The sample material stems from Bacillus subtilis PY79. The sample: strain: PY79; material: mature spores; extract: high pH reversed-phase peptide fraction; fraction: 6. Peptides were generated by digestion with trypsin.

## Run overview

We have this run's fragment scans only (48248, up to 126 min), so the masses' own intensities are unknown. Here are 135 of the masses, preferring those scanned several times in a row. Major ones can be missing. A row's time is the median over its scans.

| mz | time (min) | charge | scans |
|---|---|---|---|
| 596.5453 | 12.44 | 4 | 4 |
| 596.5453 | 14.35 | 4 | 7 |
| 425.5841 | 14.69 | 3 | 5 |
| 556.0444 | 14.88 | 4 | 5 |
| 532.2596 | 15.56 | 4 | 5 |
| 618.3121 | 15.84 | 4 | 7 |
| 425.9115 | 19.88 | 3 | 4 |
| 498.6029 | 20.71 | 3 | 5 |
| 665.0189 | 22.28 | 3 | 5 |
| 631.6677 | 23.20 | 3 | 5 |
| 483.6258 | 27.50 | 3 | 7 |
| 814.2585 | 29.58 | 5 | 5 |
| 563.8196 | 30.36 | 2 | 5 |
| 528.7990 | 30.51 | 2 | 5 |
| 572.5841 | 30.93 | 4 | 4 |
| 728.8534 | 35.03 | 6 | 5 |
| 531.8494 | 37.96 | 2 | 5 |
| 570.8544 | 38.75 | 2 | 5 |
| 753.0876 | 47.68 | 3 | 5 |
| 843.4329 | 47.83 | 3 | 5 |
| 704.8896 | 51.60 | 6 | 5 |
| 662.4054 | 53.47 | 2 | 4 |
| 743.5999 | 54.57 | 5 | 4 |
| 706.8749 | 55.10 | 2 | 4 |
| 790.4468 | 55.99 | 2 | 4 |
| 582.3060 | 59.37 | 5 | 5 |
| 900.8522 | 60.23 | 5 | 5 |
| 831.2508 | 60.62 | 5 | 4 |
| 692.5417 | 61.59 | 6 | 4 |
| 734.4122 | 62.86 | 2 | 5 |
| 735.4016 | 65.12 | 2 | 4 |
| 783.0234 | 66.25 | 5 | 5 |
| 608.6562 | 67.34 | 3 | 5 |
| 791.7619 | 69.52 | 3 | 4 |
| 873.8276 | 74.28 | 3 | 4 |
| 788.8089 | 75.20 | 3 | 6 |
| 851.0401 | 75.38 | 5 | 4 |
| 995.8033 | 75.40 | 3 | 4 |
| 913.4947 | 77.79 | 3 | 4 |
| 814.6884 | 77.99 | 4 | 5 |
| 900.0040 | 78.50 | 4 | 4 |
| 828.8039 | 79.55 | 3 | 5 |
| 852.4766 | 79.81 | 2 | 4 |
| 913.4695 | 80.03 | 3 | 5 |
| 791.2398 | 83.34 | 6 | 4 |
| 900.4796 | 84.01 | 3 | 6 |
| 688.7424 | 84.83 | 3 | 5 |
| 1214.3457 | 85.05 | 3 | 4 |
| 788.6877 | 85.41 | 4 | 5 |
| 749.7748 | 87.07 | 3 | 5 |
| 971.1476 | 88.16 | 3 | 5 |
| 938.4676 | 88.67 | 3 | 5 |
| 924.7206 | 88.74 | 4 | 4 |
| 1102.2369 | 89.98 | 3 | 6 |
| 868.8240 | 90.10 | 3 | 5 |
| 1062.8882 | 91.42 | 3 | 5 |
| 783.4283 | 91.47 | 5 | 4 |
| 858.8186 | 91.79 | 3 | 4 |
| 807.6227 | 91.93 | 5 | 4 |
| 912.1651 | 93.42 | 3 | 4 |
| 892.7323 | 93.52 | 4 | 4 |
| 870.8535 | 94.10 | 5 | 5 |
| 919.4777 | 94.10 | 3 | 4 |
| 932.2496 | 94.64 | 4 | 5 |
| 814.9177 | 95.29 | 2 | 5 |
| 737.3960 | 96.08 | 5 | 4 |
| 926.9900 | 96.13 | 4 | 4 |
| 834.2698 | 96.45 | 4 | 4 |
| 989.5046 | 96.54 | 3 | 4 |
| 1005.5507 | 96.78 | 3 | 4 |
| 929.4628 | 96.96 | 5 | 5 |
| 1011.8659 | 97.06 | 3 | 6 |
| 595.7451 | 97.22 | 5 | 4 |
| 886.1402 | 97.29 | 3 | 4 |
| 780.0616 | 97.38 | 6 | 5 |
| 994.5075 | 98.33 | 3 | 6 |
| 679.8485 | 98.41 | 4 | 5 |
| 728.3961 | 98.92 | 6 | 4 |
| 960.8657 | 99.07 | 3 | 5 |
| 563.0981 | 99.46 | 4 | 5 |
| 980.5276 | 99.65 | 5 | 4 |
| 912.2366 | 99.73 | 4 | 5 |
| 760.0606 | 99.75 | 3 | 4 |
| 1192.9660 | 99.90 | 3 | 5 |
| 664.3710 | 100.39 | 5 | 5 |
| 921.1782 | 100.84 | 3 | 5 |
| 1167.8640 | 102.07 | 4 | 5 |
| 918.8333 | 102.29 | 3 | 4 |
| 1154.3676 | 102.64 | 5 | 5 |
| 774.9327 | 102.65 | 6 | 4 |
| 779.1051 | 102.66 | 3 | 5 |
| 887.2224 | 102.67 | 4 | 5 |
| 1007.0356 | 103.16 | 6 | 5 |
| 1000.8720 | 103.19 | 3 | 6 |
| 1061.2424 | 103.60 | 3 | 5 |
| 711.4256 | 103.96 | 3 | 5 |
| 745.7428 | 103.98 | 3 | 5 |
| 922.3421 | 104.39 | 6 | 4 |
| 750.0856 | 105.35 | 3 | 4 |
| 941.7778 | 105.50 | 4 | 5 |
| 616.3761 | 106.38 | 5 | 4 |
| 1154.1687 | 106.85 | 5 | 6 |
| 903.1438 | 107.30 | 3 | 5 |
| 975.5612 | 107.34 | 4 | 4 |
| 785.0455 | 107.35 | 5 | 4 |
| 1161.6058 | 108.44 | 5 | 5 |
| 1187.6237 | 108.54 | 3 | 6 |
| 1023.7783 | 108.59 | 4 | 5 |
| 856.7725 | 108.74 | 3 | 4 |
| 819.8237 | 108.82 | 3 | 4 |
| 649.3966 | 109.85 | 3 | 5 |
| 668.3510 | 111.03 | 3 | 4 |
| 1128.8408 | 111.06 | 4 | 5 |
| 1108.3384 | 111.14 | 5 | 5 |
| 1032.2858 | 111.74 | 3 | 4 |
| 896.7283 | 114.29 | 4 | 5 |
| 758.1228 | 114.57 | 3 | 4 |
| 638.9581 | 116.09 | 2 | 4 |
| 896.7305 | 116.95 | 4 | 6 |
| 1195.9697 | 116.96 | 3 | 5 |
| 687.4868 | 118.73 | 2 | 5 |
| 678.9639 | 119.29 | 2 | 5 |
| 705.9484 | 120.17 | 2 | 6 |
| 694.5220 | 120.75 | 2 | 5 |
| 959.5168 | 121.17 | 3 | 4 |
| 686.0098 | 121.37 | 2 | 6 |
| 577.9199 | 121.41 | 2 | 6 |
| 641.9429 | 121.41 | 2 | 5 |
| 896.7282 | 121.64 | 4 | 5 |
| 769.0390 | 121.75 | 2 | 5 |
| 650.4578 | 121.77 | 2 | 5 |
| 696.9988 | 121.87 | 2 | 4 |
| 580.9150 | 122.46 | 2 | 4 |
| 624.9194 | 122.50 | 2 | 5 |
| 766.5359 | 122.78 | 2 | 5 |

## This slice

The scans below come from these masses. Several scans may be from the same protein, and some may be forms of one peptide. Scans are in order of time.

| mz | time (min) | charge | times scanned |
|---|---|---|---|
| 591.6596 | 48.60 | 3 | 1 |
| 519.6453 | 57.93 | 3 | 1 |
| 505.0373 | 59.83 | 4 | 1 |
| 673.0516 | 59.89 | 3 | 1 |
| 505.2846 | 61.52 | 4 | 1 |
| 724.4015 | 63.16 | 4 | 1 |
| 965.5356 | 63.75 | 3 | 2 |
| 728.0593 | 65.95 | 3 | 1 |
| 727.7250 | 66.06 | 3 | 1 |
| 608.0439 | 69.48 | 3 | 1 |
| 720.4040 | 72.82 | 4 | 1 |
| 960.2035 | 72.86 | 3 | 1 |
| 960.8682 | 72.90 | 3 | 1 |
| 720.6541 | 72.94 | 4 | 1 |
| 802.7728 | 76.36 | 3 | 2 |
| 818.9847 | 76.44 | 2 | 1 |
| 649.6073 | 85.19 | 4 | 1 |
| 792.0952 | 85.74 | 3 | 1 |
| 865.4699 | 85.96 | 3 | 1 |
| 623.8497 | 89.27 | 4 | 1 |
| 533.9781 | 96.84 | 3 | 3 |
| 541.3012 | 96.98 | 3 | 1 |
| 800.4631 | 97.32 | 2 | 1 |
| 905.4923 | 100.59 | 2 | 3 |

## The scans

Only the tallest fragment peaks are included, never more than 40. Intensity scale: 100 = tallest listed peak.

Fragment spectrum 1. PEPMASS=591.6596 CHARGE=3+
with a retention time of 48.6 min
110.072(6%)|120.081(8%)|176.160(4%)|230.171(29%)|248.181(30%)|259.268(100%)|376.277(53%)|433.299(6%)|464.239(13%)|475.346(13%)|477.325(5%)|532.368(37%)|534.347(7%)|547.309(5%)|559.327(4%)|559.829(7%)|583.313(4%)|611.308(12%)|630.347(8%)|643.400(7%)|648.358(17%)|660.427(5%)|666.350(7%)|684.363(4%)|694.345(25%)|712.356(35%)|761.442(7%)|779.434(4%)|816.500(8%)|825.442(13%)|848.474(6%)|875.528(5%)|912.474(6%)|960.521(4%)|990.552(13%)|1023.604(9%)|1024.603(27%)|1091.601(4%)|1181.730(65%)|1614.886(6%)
Potential peptides:
1. [TMT6plex]-SM[Oxidation]FTISSNQGVK[TMT6plex] 0.99
Source protein: HTH-type transcriptional regulator CysL (cysL, P39647)
Assigned peaks: 376.28 (y1), 532.37 (y3), 712.36 (b4), 230.17 (tag ion), 694.35 (b4-H2O), 648.36 (b4-CH4SO), 825.44 (b5), 464.24 (b2), 475.35 (y2), 611.31 (b3), 120.08 (F immonium), 643.40 (y4-NH3), 761.44 (b5-CH4SO), 912.47 (b6), 848.47 (b6-CH4SO), 660.43 (y4), 547.31 (b3-CH4SO), 684.36 (a4), 583.31 (a3)

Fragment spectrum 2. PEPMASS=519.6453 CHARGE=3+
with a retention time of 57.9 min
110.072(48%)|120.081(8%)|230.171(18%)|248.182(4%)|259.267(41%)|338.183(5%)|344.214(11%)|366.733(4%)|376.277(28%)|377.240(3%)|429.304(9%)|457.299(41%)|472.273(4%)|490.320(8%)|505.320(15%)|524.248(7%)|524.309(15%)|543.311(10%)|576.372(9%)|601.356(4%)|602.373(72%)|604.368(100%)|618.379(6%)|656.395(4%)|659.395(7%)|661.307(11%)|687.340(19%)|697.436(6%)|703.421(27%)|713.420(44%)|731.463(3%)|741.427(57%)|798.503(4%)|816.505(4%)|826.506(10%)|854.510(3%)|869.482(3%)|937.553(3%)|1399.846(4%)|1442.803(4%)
Potential peptides:
1. [TMT6plex]-NIFHITPEK[TMT6plex] 0.99
Source protein: Probable phosphatase YqeG (yqeG, P54452)
Assigned peaks: 604.37 (b3), 602.37 (y3), 741.43 (b4), 110.07 (H immonium), 457.30 (b2), 376.28 (y1), 703.42 (y4), 230.17 (tag ion), 505.32 (y2), 344.21 (b1), 429.30 (a2), 576.37 (a3), 120.08 (F immonium), 816.51 (y5), 854.51 (b5), 937.55 (b6-H2O)

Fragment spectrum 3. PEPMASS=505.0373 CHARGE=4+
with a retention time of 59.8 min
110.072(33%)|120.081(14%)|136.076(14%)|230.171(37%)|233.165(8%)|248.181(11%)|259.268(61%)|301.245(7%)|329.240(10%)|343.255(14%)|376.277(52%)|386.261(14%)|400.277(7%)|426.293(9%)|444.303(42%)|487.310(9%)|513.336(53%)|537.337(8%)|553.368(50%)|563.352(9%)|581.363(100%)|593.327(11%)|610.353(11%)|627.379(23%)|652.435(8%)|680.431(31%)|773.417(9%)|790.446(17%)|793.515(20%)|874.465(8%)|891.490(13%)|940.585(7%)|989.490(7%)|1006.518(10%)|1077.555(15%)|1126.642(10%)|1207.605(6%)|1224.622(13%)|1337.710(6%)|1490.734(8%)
Potential peptides:
1. [TMT6plex]-LTHVLFADTYNHK[TMT6plex] 0.99
Source protein: Protein IolH (iolH, P42418)
Assigned peaks: 581.36 (b3), 513.34 (y2), 376.28 (y1), 553.37 (a3), 444.30 (b2), 230.17 (tag ion), 110.07 (H immonium), 680.43 (b4), 627.38 (y3), 793.52 (b5), 790.45 (y4), 1077.56 (y7), 120.08 (F immonium), 343.26 (b1), 136.08 (Y immonium), 891.49 (y5), 1224.62 (y8), 610.35 (y3-NH3), 1126.64 (b8), 1006.52 (y6), 773.42 (y4-NH3), 563.35 (b3-H2O), 426.29 (b2-H2O), 874.47 (y5-NH3), 652.44 (a4), 989.49 (y6-NH3), 940.59 (b6), 1207.61 (y8-NH3), 1337.71 (y9)

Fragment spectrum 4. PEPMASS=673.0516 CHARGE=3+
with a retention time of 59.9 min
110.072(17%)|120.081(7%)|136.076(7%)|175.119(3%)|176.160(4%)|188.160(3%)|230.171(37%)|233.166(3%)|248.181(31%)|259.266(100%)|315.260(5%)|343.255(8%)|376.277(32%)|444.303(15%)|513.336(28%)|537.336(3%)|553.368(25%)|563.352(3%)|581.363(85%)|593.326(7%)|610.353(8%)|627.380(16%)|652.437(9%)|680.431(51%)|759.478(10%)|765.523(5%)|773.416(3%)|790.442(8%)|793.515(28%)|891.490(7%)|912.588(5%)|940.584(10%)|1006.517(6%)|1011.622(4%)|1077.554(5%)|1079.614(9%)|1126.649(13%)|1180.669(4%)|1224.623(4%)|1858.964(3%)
The same neutral mass as scan 3, in a different charge state and at about the same time. The peaks in common include that scan's y1, y2, y3, y4, y5, y6, y7 and y8.
Potential peptides:
1. [TMT6plex]-LTHVLFADTYNHK[TMT6plex] 0.90
Source protein: Protein IolH (iolH, P42418)
Assigned peaks: 581.36 (b3), 680.43 (b4), 230.17 (tag ion), 376.28 (y1), 793.52 (b5), 513.34 (y2), 553.37 (a3), 110.07 (H immonium), 627.38 (y3), 444.30 (b2), 1126.65 (b8), 940.58 (b6), 652.44 (a4), 790.44 (y4), 610.35 (y3-NH3), 343.26 (b1), 136.08 (Y immonium), 120.08 (F immonium), 891.49 (y5), 1006.52 (y6), 1077.55 (y7), 315.26 (a1), 912.59 (a6), 765.52 (a5), 1224.62 (y8), 1011.62 (b7), 773.42 (y4-NH3), 563.35 (b3-H2O)

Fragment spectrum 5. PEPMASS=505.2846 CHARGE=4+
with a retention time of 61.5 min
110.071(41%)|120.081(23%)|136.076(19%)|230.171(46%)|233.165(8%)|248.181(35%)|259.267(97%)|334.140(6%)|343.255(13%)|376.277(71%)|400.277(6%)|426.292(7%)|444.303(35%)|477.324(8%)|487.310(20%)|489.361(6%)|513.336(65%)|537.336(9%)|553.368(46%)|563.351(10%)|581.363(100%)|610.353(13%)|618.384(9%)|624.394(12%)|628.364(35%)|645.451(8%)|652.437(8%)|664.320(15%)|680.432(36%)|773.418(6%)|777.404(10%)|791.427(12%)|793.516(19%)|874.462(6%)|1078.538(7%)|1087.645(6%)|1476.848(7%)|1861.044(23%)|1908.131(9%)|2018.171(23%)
Compared with scan 4, this peptide measures about 0.98 Da heavier. Recurring here: that scan's b1, b2, b3, b4, b5, y1 and y2. Moved by the same mass: scan 4's y3 to 628.36, y4 to 791.43, y7 to 1078.54.
Potential peptides:
1. [TMT6plex]-LTHVLFADTYN[Deamidated]HK[TMT6plex] 0.99
Source protein: Protein IolH (iolH, P42418)
Assigned peaks: 581.36 (b3), 376.28 (y1), 513.34 (y2), 553.37 (a3), 230.17 (tag ion), 110.07 (H immonium), 680.43 (b4), 444.30 (b2), 628.36 (y3), 120.08 (F immonium), 136.08 (Y immonium), 793.52 (b5), 610.35 (y3-H2O), 343.26 (b1), 791.43 (y4), 563.35 (b3-H2O), 652.44 (a4), 426.29 (b2-H2O), 1078.54 (y7), 334.14 (int FAD), 874.46 (y5-H2O), 773.42 (y4-H2O)

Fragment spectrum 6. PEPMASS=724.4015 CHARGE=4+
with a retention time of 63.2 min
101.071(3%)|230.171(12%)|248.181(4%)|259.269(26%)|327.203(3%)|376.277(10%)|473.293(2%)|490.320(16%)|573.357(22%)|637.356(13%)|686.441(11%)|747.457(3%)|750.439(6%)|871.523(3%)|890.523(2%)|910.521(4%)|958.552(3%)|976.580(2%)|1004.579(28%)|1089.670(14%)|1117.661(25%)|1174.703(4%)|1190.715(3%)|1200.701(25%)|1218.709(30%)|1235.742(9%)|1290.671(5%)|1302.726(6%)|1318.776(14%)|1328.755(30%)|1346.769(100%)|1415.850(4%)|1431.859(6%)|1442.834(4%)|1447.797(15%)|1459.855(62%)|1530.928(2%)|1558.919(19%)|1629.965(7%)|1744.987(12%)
Potential peptides:
1. [TMT6plex]-DK[TMT6plex]TSNITQLVADQSGQIM[Oxidation]NK[TMT6plex] 0.99
Source protein: Uncharacterized protein YtxH (ytxH, P40780)
Assigned peaks: 1346.77 (b8), 1459.86 (b9), 1218.71 (b7), 1328.76 (b8-H2O), 1004.58 (b5), 1200.70 (b7-H2O), 1117.66 (b6), 573.36 (y3-CH4SO), 1558.92 (b10), 490.32 (y2), 1447.80 (p²⁺), 1089.67 (a6), 1318.78 (a8), 637.36 (y3), 1744.99 (b12), 230.17 (tag ion), 686.44 (y4-CH4SO), 376.28 (y1), 1629.97 (b11), 1431.86 (a9), 750.44 (y4), 1442.83 (b9-NH3), 958.55 (y7-CH4SO), 101.07 (Q immonium), 871.52 (y6-CH4SO), 1190.72 (a7), 473.29 (y2-NH3), 976.58 (a5), 1530.93 (a10)

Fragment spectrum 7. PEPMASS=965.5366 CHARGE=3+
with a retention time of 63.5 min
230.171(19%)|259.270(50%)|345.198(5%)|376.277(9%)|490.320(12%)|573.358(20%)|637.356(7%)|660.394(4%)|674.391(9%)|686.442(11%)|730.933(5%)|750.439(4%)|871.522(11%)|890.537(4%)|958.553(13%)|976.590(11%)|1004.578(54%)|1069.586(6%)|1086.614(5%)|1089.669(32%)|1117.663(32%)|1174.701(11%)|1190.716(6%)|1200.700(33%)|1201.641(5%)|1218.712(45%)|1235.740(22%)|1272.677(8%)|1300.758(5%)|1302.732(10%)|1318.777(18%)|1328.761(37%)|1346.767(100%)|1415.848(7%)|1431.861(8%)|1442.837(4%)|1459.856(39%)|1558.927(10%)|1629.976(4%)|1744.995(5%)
The same neutral mass as scan 6, at another charge and at about the same time. Shared peaks include scan 6's b9, b10, b11, b12, y1, y2, y3 and y4.
Potential peptides:
1. [TMT6plex]-DK[TMT6plex]TSNITQLVADQSGQIM[Oxidation]NK[TMT6plex] 0.99
Source protein: Uncharacterized protein YtxH (ytxH, P40780)
Assigned peaks: 1346.77 (b8), 1004.58 (b5), 1218.71 (b7), 1459.86 (b9), 1328.76 (b8-H2O), 1200.70 (b7-H2O), 1089.67 (a6), 1117.66 (b6), 573.36 (y3-CH4SO), 230.17 (tag ion), 1318.78 (a8), 958.55 (y7-CH4SO), 490.32 (y2), 686.44 (y4-CH4SO), 976.59 (a5), 871.52 (y6-CH4SO), 1558.93 (b10), 376.28 (y1), 1431.86 (a9), 1272.68 (y10-CH4SO), 637.36 (y3), 1190.72 (a7), 1086.61 (y8-CH4SO), 1201.64 (y9-CH4SO), 1745.00 (b12), 345.20 (b1), 890.54 (b4), 1629.98 (b11), 1442.84 (b9-NH3), 660.39 (int K[TMT6plex]TSN), 750.44 (y4)

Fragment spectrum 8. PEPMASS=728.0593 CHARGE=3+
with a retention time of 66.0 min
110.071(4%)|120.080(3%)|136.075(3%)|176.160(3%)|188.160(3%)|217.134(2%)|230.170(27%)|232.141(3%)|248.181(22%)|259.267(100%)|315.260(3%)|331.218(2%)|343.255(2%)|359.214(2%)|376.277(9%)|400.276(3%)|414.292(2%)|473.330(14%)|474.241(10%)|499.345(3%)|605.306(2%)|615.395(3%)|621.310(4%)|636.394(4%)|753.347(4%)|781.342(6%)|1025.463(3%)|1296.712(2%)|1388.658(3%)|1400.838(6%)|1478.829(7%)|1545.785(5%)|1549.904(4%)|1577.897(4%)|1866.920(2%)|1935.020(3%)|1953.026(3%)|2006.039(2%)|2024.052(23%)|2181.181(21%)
Potential peptides:
1. [TMT6plex]-EDFC[Carbamidomethyl]PFYK[TMT6plex]YPK[TMT6plex] via the M+1 peak 0.99
Source protein: Protein IolH (iolH, P42418)
Assigned peaks: 230.17 (tag ion), 2181.18 (p), 473.33 (y2), 474.24 (b2), 376.28 (y1), 781.34 (b4), 1400.84 (y7), 1545.79 (b8), 753.35 (a4), 636.39 (y3), 621.31 (b3), 1025.46 (b6), 136.08 (Y immonium), 120.08 (F immonium), 331.22 (a1), 359.21 (b1)

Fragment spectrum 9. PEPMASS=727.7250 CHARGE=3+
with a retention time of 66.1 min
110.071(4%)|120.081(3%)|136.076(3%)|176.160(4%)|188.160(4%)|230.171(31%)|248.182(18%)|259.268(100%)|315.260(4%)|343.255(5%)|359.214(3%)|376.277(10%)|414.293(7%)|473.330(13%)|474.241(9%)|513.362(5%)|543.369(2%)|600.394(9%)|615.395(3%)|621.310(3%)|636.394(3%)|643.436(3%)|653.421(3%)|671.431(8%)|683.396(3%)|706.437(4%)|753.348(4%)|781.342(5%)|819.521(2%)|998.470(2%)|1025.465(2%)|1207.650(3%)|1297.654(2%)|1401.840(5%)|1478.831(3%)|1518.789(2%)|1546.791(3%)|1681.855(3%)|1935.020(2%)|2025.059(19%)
Potential peptides:
1. [TMT6plex]-EDFC[Carbamidomethyl]PFYK[TMT6plex]YPK[TMT6plex] 0.99
Source protein: Protein IolH (iolH, P42418)
Assigned peaks: 230.17 (tag ion), 473.33 (y2), 376.28 (y1), 474.24 (b2), 781.34 (b4), 753.35 (a4), 621.31 (b3), 636.39 (y3), 136.08 (Y immonium), 359.21 (b1), 120.08 (F immonium), 1025.47 (b6)

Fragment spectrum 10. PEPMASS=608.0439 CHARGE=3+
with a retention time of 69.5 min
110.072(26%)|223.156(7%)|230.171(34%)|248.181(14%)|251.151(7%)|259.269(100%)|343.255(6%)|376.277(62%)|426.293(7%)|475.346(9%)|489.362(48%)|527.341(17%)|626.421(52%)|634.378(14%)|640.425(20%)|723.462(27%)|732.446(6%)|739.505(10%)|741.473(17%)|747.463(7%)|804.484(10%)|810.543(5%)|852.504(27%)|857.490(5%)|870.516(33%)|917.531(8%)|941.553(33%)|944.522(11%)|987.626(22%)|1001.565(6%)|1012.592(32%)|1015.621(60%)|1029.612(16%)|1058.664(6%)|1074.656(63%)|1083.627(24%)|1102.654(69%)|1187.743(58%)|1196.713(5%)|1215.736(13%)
Potential peptides:
1. [TMT6plex]-PVTITEAAALHIK[TMT6plex] 0.99
Source protein: Uncharacterized protein SufA (sufA, O32113)
Assigned peaks: 376.28 (y1), 626.42 (y3), 489.36 (y2), 230.17 (tag ion), 941.55 (b7), 870.52 (b6), 1012.59 (b8), 852.50 (b6-H2O), 723.46 (b5-H2O), 110.07 (H immonium), 1083.63 (b9), 640.43 (b4), 741.47 (b5), 527.34 (b3), 739.51 (y4), 426.29 (b2), 251.15 (int LH), 223.16 (int LH-CO), 1196.71 (b10), 810.54 (y5)

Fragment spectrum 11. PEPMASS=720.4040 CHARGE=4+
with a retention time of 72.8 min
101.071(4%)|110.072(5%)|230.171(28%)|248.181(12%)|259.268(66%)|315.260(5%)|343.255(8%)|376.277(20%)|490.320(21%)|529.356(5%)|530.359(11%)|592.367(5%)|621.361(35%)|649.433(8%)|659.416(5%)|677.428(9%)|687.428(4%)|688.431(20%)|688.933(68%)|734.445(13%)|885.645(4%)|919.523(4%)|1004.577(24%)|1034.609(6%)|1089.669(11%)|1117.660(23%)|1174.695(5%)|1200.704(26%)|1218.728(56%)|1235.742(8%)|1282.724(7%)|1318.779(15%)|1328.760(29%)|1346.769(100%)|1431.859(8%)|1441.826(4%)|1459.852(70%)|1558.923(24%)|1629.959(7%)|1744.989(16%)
Compared with scan 6, this peptide measures about 15.99 Da lighter. Recurring here: that scan's b6, b8, b9, b10, b11, b12, y1 and y2. Shifted by that mass: scan 6's y3 to 621.36, y4 to 734.45.
Potential peptides:
1. [TMT6plex]-DK[TMT6plex]TSNITQLVADQSGQIMNK[TMT6plex] 0.99
Source protein: Uncharacterized protein YtxH (ytxH, P40780)
Assigned peaks: 1346.77 (b8), 1459.85 (b9), 621.36 (y3), 1328.76 (b8-H2O), 230.17 (tag ion), 1200.70 (b7-H2O), 1004.58 (b5), 1558.92 (b10), 1117.66 (b6), 490.32 (y2), 376.28 (y1), 1744.99 (b12), 1318.78 (a8), 734.45 (y4), 1089.67 (a6), 1431.86 (a9), 1629.96 (b11), 919.52 (y6), 101.07 (Q immonium)

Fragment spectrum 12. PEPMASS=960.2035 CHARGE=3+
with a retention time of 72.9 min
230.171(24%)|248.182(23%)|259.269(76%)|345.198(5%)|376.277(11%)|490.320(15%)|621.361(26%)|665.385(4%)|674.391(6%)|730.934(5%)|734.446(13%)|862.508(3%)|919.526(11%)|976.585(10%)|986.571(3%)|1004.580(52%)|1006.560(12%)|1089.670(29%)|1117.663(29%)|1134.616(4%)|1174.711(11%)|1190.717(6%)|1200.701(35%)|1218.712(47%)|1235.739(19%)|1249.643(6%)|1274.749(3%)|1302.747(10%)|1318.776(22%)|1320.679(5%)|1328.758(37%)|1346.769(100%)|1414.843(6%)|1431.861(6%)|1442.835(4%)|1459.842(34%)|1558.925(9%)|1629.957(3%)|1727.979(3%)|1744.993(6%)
Same neutral mass as scan 11, at another charge and at about the same time. The peaks in common include scan 11's b10, b11, b12, y1, y2, y3, y4 and y6.
Potential peptides:
1. [TMT6plex]-DK[TMT6plex]TSNITQLVADQSGQIMNK[TMT6plex] 0.99
Source protein: Uncharacterized protein YtxH (ytxH, P40780)
Assigned peaks: 1346.77 (b8), 1004.58 (b5), 1218.71 (b7), 1328.76 (b8-H2O), 1200.70 (b7-H2O), 1117.66 (b6), 1089.67 (a6), 621.36 (y3), 230.17 (tag ion), 1318.78 (a8), 490.32 (y2), 734.45 (y4), 1006.56 (y7), 919.53 (y6), 376.28 (y1), 976.59 (a5), 1558.93 (b10), 1190.72 (a7), 1249.64 (y9), 1744.99 (b12), 1320.68 (y10), 345.20 (b1), 1442.84 (b9-NH3), 1134.62 (y8), 862.51 (y5), 1629.96 (b11), 986.57 (b5-H2O)

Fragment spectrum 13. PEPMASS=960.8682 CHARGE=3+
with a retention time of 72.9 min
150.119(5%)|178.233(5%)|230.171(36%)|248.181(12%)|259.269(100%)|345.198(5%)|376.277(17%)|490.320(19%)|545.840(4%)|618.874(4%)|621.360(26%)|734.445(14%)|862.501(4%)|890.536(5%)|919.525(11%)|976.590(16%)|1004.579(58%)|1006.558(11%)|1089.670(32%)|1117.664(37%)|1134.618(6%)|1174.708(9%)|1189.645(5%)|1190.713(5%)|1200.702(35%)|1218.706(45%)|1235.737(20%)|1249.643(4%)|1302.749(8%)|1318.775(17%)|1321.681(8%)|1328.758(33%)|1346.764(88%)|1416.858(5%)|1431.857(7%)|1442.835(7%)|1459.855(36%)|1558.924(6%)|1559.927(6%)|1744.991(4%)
Potential peptides:
1. [TMT6plex]-DK[TMT6plex]TSNITQLVADQSGQIMNK[TMT6plex] via the M+2 peak 0.99
Source protein: Uncharacterized protein YtxH (ytxH, P40780)
Assigned peaks: 1346.76 (b8), 1004.58 (b5), 1218.71 (b7), 1117.66 (b6), 1459.86 (b9), 230.17 (tag ion), 1200.70 (b7-H2O), 1328.76 (b8-H2O), 1089.67 (a6), 621.36 (y3), 490.32 (y2), 1318.78 (a8), 376.28 (y1), 976.59 (a5), 734.45 (y4), 1006.56 (y7), 919.53 (y6), 1442.84 (b9-NH3), 1431.86 (a9), 1134.62 (y8), 1559.93 (b10 isotope), 1558.92 (b10), 345.20 (b1), 1190.71 (a7), 890.54 (b4), 1249.64 (y9), 1744.99 (b12), 862.50 (y5)

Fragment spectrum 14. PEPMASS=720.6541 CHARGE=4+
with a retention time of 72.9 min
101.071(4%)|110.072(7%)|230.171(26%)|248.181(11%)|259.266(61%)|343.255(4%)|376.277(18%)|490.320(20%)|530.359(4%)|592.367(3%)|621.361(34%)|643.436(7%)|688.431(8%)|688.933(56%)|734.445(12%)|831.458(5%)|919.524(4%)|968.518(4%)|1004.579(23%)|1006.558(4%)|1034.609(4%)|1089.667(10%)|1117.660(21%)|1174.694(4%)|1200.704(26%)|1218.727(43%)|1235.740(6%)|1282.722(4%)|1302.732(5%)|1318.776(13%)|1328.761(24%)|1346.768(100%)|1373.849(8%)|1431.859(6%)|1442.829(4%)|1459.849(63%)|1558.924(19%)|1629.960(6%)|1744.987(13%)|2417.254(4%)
Potential peptides:
1. [TMT6plex]-DK[TMT6plex]TSNITQLVADQSGQIMNK[TMT6plex] via the M+1 peak 0.99
Source protein: Uncharacterized protein YtxH (ytxH, P40780)
Assigned peaks: 1346.77 (b8), 1459.85 (b9), 621.36 (y3), 1200.70 (b7-H2O), 230.17 (tag ion), 1328.76 (b8-H2O), 1004.58 (b5), 1117.66 (b6), 490.32 (y2), 1558.92 (b10), 376.28 (y1), 1318.78 (a8), 1744.99 (b12), 734.45 (y4), 1089.67 (a6), 1431.86 (a9), 1629.96 (b11), 919.52 (y6), 1442.83 (b9-NH3), 101.07 (Q immonium), 1006.56 (y7)

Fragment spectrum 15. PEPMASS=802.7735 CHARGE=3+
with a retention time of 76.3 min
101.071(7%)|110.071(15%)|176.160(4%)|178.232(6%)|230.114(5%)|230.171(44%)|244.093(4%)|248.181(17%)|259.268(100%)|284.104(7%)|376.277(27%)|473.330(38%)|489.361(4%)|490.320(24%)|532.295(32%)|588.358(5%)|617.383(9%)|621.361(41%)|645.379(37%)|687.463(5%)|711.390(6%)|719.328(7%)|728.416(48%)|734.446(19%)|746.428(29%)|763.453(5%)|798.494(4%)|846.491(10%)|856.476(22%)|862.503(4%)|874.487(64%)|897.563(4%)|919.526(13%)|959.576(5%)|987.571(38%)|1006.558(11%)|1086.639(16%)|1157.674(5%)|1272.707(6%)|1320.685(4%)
Relative to scan 11, the neutral mass is about 472.29 Da lighter. Recurring here: that scan's y1, y2, y3, y4 and y6. Moved by the same mass: scan 11's b5 to 532.30 (b3 here), b6 to 645.38 (b4 here), b8 to 874.49 (b6 here), b9 to 987.57 (b7 here), b10 to 1086.64 (b8 here).
Potential peptides:
1. [TMT6plex]-TSNITQLVADQSGQIMNK[TMT6plex] 0.99
Source protein: Uncharacterized protein YtxH (ytxH, P40780)
Assigned peaks: 874.49 (b6), 728.42 (b5-H2O), 230.17 (tag ion), 621.36 (y3), 987.57 (b7), 645.38 (b4), 532.30 (b3), 746.43 (b5), 376.28 (y1), 490.32 (y2), 856.48 (b6-H2O), 734.45 (y4), 1086.64 (b8), 919.53 (y6), 1006.56 (y7), 846.49 (a6), 617.38 (a4), 101.07 (Q immonium), 1272.71 (b10), 230.11 (int TQ), 959.58 (a7), 1157.67 (b9), 244.09 (int DQ), 1320.69 (y10), 862.50 (y5)

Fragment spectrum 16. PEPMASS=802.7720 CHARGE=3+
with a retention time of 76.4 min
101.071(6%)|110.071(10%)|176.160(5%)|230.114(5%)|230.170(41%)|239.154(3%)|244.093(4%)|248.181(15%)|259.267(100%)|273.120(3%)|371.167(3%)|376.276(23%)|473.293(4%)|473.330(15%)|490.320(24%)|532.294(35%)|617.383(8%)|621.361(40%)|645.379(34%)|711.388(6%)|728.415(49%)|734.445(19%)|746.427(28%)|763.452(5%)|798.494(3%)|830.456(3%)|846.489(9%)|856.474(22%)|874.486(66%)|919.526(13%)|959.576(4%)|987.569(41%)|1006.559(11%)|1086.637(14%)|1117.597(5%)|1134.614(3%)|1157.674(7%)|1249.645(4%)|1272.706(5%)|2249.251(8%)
The same precursor as scan 15 and at about the same time. Recurring here: that scan's b9, b10, y1, y2, y3, y4, y6 and y7.
Potential peptides:
1. [TMT6plex]-TSNITQLVADQSGQIMNK[TMT6plex] 0.99
Source protein: Uncharacterized protein YtxH (ytxH, P40780)
Assigned peaks: 874.49 (b6), 728.42 (b5-H2O), 230.17 (tag ion), 987.57 (b7), 621.36 (y3), 532.29 (b3), 645.38 (b4), 746.43 (b5), 490.32 (y2), 376.28 (y1), 856.47 (b6-H2O), 734.45 (y4), 1086.64 (b8), 919.53 (y6), 1006.56 (y7), 846.49 (a6), 617.38 (a4), 1157.67 (b9), 101.07 (Q immonium), 1272.71 (b10), 230.11 (int TQ), 1117.60 (y8-NH3), 244.09 (int DQ), 473.29 (y2-NH3), 959.58 (a7), 1249.65 (y9), 273.12 (int QSG), 1134.61 (y8)

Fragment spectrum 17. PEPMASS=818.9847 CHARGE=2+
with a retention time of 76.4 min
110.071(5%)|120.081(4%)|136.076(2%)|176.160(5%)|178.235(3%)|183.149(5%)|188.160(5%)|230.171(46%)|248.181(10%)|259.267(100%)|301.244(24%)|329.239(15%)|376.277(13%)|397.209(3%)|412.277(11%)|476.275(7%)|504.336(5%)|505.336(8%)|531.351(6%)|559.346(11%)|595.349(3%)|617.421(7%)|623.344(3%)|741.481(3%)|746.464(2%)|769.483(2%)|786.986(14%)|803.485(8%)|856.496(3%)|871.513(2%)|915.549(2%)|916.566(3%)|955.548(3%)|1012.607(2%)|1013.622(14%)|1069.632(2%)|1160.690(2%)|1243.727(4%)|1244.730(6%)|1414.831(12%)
Potential peptides:
1. [TMT6plex]-VM[Oxidation]FPIGELQK[TMT6plex] via the M+1 peak 0.99
Source protein: tRNA-specific 2-thiouridylase MnmA (mnmA, O35020)
Assigned peaks: 230.17 (tag ion), 301.24 (a1), 329.24 (b1), 1013.62 (y7), 376.28 (y1), 412.28 (b2-CH4SO), 559.35 (b3-CH4SO), 803.49 (y5), 505.34 (y2 isotope), 476.28 (b2), 617.42 (y3), 1244.73 (y9-CH4SO isotope), 504.34 (y2), 1243.73 (y9-CH4SO), 120.08 (F immonium), 623.34 (b3), 955.55 (b7-CH4SO), 397.21 (int PIGE), 595.35 (a3), 916.57 (y6), 1160.69 (y8), 769.48 (b5-CH4SO), 746.46 (y4)

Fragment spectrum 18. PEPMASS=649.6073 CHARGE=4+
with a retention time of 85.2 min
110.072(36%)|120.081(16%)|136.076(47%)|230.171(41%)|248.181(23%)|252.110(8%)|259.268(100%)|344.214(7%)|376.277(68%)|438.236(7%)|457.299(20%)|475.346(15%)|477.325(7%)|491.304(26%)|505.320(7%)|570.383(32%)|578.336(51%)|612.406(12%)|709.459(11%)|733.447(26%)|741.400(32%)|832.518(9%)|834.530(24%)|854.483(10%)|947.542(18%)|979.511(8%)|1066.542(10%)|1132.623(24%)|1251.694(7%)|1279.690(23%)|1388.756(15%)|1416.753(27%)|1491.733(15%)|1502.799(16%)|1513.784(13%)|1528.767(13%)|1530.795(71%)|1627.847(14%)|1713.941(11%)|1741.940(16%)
Potential peptides:
1. [TMT6plex]-NILYVDQGFHNPLLYSDK[TMT6plex] via the M+1 peak 0.99
Source protein: tRNA-specific 2-thiouridylase MnmA (mnmA, O35020)
Assigned peaks: 1530.80 (b11), 376.28 (y1), 578.34 (y3), 136.08 (Y immonium), 230.17 (tag ion), 110.07 (H immonium), 741.40 (y4), 570.38 (b3), 1416.75 (b10), 491.30 (y2), 733.45 (b4), 1132.62 (b8), 1279.69 (b9), 457.30 (b2), 947.54 (b6), 1502.80 (y11-NH3), 120.08 (F immonium), 1388.76 (a10), 1627.85 (b12), 854.48 (y5), 832.52 (b5), 252.11 (int HN), 1251.69 (a9), 344.21 (b1)

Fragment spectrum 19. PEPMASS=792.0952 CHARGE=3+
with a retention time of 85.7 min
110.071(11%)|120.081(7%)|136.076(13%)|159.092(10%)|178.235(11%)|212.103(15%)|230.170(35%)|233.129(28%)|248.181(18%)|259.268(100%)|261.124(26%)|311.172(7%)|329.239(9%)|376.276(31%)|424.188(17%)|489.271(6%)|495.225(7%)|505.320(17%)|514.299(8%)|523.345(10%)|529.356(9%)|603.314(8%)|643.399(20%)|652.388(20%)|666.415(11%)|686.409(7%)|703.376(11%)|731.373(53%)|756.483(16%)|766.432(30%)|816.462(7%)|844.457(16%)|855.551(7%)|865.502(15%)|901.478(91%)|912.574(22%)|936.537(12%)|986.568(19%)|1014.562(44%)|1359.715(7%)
Potential peptides:
1. [TMT6plex]-VC[Carbamidomethyl]NQIGIPYYAVNFEK[TMT6plex] via the M+1 peak 0.99
Source protein: tRNA-specific 2-thiouridylase MnmA (mnmA, O35020)
Assigned peaks: 901.48 (b6), 731.37 (b4), 1014.56 (b7), 230.17 (tag ion), 376.28 (y1), 766.43 (y4), 233.13 (int PY-CO), 261.12 (int PY), 652.39 (y3), 986.57 (a7), 424.19 (int PYY), 505.32 (y2), 844.46 (b5), 865.50 (y5), 136.08 (Y immonium), 936.54 (y6), 703.38 (a4), 329.24 (b1), 603.31 (b3), 120.08 (F immonium), 495.23 (int PYYA), 1359.72 (y9), 816.46 (a5), 489.27 (b2)

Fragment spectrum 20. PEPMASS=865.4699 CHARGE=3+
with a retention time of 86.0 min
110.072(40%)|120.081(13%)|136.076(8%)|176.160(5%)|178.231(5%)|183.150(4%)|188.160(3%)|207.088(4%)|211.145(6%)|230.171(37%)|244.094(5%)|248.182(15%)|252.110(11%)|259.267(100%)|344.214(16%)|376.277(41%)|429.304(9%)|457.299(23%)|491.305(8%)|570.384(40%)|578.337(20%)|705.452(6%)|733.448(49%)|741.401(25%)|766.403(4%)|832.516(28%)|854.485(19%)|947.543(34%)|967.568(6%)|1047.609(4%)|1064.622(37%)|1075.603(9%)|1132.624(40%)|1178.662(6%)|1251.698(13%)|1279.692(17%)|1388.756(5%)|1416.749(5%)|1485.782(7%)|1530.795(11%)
Potential peptides:
1. [TMT6plex]-NILYVDQGFHNPLLYSDK[TMT6plex] 0.99
Source protein: tRNA-specific 2-thiouridylase MnmA (mnmA, O35020)
Assigned peaks: 733.45 (b4), 376.28 (y1), 1132.62 (b8), 570.38 (b3), 110.07 (H immonium), 230.17 (tag ion), 1064.62 (y7), 947.54 (b6), 832.52 (b5), 741.40 (y4), 457.30 (b2), 578.34 (y3), 854.49 (y5), 1279.69 (b9), 344.21 (b1), 1251.70 (a9), 120.08 (F immonium), 252.11 (int HN), 1530.80 (b11), 429.30 (a2), 1075.60 (b7), 491.31 (y2), 136.08 (Y immonium), 1178.66 (y8), 211.15 (int PL), 967.57 (y6), 705.45 (a4), 1416.75 (b10), 1388.76 (a10), 244.09 (int DQ), 183.15 (int PL-CO), 1047.61 (a7)

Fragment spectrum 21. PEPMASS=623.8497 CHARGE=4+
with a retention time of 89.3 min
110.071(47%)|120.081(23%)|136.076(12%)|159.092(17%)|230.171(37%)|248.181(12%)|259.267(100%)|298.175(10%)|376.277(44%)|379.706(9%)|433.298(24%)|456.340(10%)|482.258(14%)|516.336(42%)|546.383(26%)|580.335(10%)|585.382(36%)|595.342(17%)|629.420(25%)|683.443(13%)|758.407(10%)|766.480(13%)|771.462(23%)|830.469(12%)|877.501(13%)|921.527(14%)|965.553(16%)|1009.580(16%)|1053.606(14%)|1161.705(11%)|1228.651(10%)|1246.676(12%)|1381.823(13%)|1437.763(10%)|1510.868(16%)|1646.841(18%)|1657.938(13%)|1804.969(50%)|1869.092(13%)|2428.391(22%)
Potential peptides:
1. [TMT6plex]-LIEWFEEM[Oxidation]K[TMT6plex]EHGIK[TMT6plex] 0.90
Source protein: Probable phosphatase YqeG (yqeG, P54452)
Assigned peaks: 110.07 (H immonium), 376.28 (y1), 230.17 (tag ion), 585.38 (b3), 546.38 (y3), 120.08 (F immonium), 771.46 (b4), 159.09 (W immonium), 1510.87 (y9-CH4SO), 683.44 (y4), 1381.82 (y8-CH4SO), 1657.94 (y10-CH4SO), 456.34 (b2)

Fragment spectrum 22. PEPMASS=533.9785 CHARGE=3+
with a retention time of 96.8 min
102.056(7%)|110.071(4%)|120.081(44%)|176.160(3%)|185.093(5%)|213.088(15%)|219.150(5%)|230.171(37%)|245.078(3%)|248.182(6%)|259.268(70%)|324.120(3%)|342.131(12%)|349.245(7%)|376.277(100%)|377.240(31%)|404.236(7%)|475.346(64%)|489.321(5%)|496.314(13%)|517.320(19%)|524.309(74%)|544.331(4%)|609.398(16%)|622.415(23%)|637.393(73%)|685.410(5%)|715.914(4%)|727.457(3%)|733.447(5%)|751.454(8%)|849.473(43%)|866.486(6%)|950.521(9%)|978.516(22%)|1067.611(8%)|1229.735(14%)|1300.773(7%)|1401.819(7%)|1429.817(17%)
Potential peptides:
1. [TMT6plex]-FFLPDEFVK[TMT6plex] 0.99
Source protein: Probable phosphatase YqeG (yqeG, P54452)
Assigned peaks: 376.28 (y1), 524.31 (b2), 637.39 (b3), 475.35 (y2), 120.08 (F immonium), 849.47 (b5), 230.17 (tag ion), 377.24 (b1), 622.42 (y3), 978.52 (b6), 609.40 (a3), 213.09 (int PD), 496.31 (a2), 342.13 (int PDE), 950.52 (a6), 751.45 (y4), 102.06 (E immonium), 349.25 (a1), 866.49 (y5), 733.45 (y4-H2O), 185.09 (int PD-CO), 245.08 (int DE), 324.12 (int PDE-H2O)

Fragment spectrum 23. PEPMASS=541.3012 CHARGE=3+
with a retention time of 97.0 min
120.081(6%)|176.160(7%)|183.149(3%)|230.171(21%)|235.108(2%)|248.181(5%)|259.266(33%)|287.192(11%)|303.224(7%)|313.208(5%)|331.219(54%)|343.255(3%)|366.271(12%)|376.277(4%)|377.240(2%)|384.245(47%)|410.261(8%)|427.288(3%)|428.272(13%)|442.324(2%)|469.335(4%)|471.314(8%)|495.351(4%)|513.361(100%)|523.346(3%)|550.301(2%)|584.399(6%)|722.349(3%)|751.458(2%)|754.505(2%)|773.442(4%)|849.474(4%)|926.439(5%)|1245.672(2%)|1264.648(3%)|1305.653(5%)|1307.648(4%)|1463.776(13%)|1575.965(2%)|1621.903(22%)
Potential peptides: unassigned

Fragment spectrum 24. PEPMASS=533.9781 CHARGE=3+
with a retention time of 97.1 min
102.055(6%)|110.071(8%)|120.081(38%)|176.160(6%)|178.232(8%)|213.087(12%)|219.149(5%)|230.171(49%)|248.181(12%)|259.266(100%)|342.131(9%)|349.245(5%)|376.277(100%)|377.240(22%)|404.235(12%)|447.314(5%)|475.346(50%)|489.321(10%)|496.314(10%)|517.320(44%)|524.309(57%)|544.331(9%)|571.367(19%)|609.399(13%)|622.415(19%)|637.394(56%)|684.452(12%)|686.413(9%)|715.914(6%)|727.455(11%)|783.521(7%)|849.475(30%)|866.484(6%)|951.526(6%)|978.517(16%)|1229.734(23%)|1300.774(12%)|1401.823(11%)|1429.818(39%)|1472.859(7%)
The same precursor as scan 22 and at about the same time. The peaks in common include that scan's b2, b3, b5, b6, y1, y2, y3 and y5.
Potential peptides:
1. [TMT6plex]-FFLPDEFVK[TMT6plex] 0.99
Source protein: Probable phosphatase YqeG (yqeG, P54452)
Assigned peaks: 376.28 (y1), 524.31 (b2), 637.39 (b3), 475.35 (y2), 230.17 (tag ion), 120.08 (F immonium), 849.48 (b5), 377.24 (b1), 622.42 (y3), 978.52 (b6), 609.40 (a3), 213.09 (int PD), 496.31 (a2), 342.13 (int PDE), 866.48 (y5), 102.06 (E immonium), 349.25 (a1)

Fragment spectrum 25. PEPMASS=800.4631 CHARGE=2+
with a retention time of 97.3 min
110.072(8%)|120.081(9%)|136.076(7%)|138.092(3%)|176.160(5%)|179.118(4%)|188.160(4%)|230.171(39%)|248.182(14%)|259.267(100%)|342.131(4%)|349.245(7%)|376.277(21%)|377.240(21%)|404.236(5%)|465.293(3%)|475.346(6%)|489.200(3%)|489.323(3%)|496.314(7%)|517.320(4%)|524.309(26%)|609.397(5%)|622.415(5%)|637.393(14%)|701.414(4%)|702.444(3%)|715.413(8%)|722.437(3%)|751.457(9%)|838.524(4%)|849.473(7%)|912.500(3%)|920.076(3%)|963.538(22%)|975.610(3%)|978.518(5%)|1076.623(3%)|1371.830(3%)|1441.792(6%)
The same neutral mass as scan 24, at another charge and at about the same time. The peaks in common include that scan's b1, b2, b3, b5, b6, y1, y2 and y3.
Potential peptides:
1. [TMT6plex]-FFLPDEFVK[TMT6plex] 0.99
Source protein: Probable phosphatase YqeG (yqeG, P54452)
Assigned peaks: 230.17 (tag ion), 524.31 (b2), 963.54 (y6), 377.24 (b1), 376.28 (y1), 637.39 (b3), 120.08 (F immonium), 751.46 (y4), 349.25 (a1), 496.31 (a2), 849.47 (b5), 475.35 (y2), 978.52 (b6), 622.42 (y3), 609.40 (a3), 342.13 (int PDE), 489.20 (int PDEF), 1076.62 (y7)

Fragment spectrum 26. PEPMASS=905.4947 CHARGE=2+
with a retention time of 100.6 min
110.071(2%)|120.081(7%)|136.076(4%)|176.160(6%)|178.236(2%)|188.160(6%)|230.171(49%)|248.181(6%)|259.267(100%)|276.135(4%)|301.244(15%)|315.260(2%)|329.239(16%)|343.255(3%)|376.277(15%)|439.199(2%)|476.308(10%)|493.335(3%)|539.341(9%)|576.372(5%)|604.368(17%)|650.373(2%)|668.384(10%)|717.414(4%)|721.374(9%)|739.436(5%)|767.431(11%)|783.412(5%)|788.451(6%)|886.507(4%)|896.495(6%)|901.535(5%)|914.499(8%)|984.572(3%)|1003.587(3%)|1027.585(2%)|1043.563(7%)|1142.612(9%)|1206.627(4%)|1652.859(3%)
Potential peptides:
1. [TMT6plex]-VFQYFLDEYK[TMT6plex] 0.99
Source protein: tRNA-specific 2-thiouridylase MnmA (mnmA, O35020)
Assigned peaks: 230.17 (tag ion), 604.37 (b3), 329.24 (b1), 376.28 (y1), 301.24 (a1), 767.43 (b4), 668.38 (y3), 476.31 (b2), 539.34 (y2), 1142.61 (b7), 914.50 (b5), 120.08 (F immonium), 1043.56 (y6), 896.50 (y5), 783.41 (y4), 739.44 (a4), 576.37 (a3), 136.08 (Y immonium), 1206.63 (y7), 276.14 (int FQ), 886.51 (a5), 439.20 (int FQY), 650.37 (y3-H2O), 1027.59 (b6)

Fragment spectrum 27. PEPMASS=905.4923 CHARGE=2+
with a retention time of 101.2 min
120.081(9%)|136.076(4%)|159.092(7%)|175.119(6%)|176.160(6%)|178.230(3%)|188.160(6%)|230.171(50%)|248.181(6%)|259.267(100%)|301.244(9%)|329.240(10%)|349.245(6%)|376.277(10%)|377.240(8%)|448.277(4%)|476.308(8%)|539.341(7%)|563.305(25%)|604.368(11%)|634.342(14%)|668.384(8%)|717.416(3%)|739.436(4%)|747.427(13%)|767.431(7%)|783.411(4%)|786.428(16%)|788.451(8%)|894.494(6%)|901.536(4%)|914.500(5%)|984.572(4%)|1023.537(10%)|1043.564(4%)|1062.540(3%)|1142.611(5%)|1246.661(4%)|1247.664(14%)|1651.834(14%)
The same precursor as scan 26. The peaks in common include that scan's b4, b5, b7, y1, y2, y3, y4 and y6.
Potential peptides:
1. [TMT6plex]-VFQYFLDEYK[TMT6plex] 0.99
Source protein: tRNA-specific 2-thiouridylase MnmA (mnmA, O35020)
Assigned peaks: 230.17 (tag ion), 604.37 (b3), 329.24 (b1), 376.28 (y1), 120.08 (F immonium), 301.24 (a1), 476.31 (b2), 668.38 (y3), 767.43 (b4), 539.34 (y2), 1142.61 (b7), 914.50 (b5), 783.41 (y4), 136.08 (Y immonium), 739.44 (a4), 1043.56 (y6)

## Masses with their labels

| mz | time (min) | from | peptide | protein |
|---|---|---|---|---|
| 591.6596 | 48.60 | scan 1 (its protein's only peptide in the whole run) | [TMT6plex]-SM[Oxidation]FTISSNQGVK[TMT6plex] | cysL (rests on one peptide) |
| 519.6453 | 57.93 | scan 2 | [TMT6plex]-NIFHITPEK[TMT6plex] | yqeG |
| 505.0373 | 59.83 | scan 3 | [TMT6plex]-LTHVLFADTYNHK[TMT6plex] | iolH |
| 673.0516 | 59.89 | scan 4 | [TMT6plex]-LTHVLFADTYNHK[TMT6plex] | iolH |
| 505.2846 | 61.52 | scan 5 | [TMT6plex]-LTHVLFADTYN[Deamidated]HK[TMT6plex] | iolH |
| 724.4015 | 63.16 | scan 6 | [TMT6plex]-DK[TMT6plex]TSNITQLVADQSGQIM[Oxidation]NK[TMT6plex] | ytxH |
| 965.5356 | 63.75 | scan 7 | [TMT6plex]-DK[TMT6plex]TSNITQLVADQSGQIM[Oxidation]NK[TMT6plex] | ytxH |
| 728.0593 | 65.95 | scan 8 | [TMT6plex]-EDFC[Carbamidomethyl]PFYK[TMT6plex]YPK[TMT6plex] via the M+1 peak | iolH |
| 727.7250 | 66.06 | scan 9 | [TMT6plex]-EDFC[Carbamidomethyl]PFYK[TMT6plex]YPK[TMT6plex] | iolH |
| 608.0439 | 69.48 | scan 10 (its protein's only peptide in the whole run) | [TMT6plex]-PVTITEAAALHIK[TMT6plex] | sufA (rests on one peptide) |
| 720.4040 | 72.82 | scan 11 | [TMT6plex]-DK[TMT6plex]TSNITQLVADQSGQIMNK[TMT6plex] | ytxH |
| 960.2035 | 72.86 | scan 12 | [TMT6plex]-DK[TMT6plex]TSNITQLVADQSGQIMNK[TMT6plex] | ytxH |
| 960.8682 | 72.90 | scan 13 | [TMT6plex]-DK[TMT6plex]TSNITQLVADQSGQIMNK[TMT6plex] via the M+2 peak | ytxH |
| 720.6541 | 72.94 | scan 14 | [TMT6plex]-DK[TMT6plex]TSNITQLVADQSGQIMNK[TMT6plex] via the M+1 peak | ytxH |
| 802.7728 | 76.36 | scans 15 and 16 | [TMT6plex]-TSNITQLVADQSGQIMNK[TMT6plex] | ytxH |
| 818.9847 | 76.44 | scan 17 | [TMT6plex]-VM[Oxidation]FPIGELQK[TMT6plex] via the M+1 peak | mnmA |
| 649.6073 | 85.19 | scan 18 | [TMT6plex]-NILYVDQGFHNPLLYSDK[TMT6plex] via the M+1 peak | mnmA |
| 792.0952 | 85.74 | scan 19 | [TMT6plex]-VC[Carbamidomethyl]NQIGIPYYAVNFEK[TMT6plex] via the M+1 peak | mnmA |
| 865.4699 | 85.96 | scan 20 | [TMT6plex]-NILYVDQGFHNPLLYSDK[TMT6plex] | mnmA |
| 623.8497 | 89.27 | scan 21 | [TMT6plex]-LIEWFEEM[Oxidation]K[TMT6plex]EHGIK[TMT6plex] | yqeG |
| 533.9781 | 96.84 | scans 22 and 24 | [TMT6plex]-FFLPDEFVK[TMT6plex] | yqeG |
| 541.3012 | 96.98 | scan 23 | not assigned | - |
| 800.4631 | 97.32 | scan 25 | [TMT6plex]-FFLPDEFVK[TMT6plex] | yqeG |
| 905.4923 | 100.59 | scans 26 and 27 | [TMT6plex]-VFQYFLDEYK[TMT6plex] | mnmA |

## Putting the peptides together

- Scans 2, 21, 22, 24 and 25: 3 peptides of Probable phosphatase YqeG (yqeG, P54452). These scans cover residues 5-22 and 51-64 of its 172 residues.
- Scans 3, 4, 5, 8 and 9: 2 peptides of Protein IolH (iolH, P42418). These scans cover residues 37-47 and 200-212 of its 289 residues.
- Scans 6, 7, 11, 12, 13, 14, 15 and 16: 2 peptides of Uncharacterized protein YtxH (ytxH, P40780). These scans cover residues 72-91 of its 151 residues.
- Scans 17, 18, 19, 20, 26 and 27: 4 peptides of tRNA-specific 2-thiouridylase MnmA (mnmA, O35020). These scans cover residues 63-78, 84-93, 167-176 and 266-283 of its 371 residues.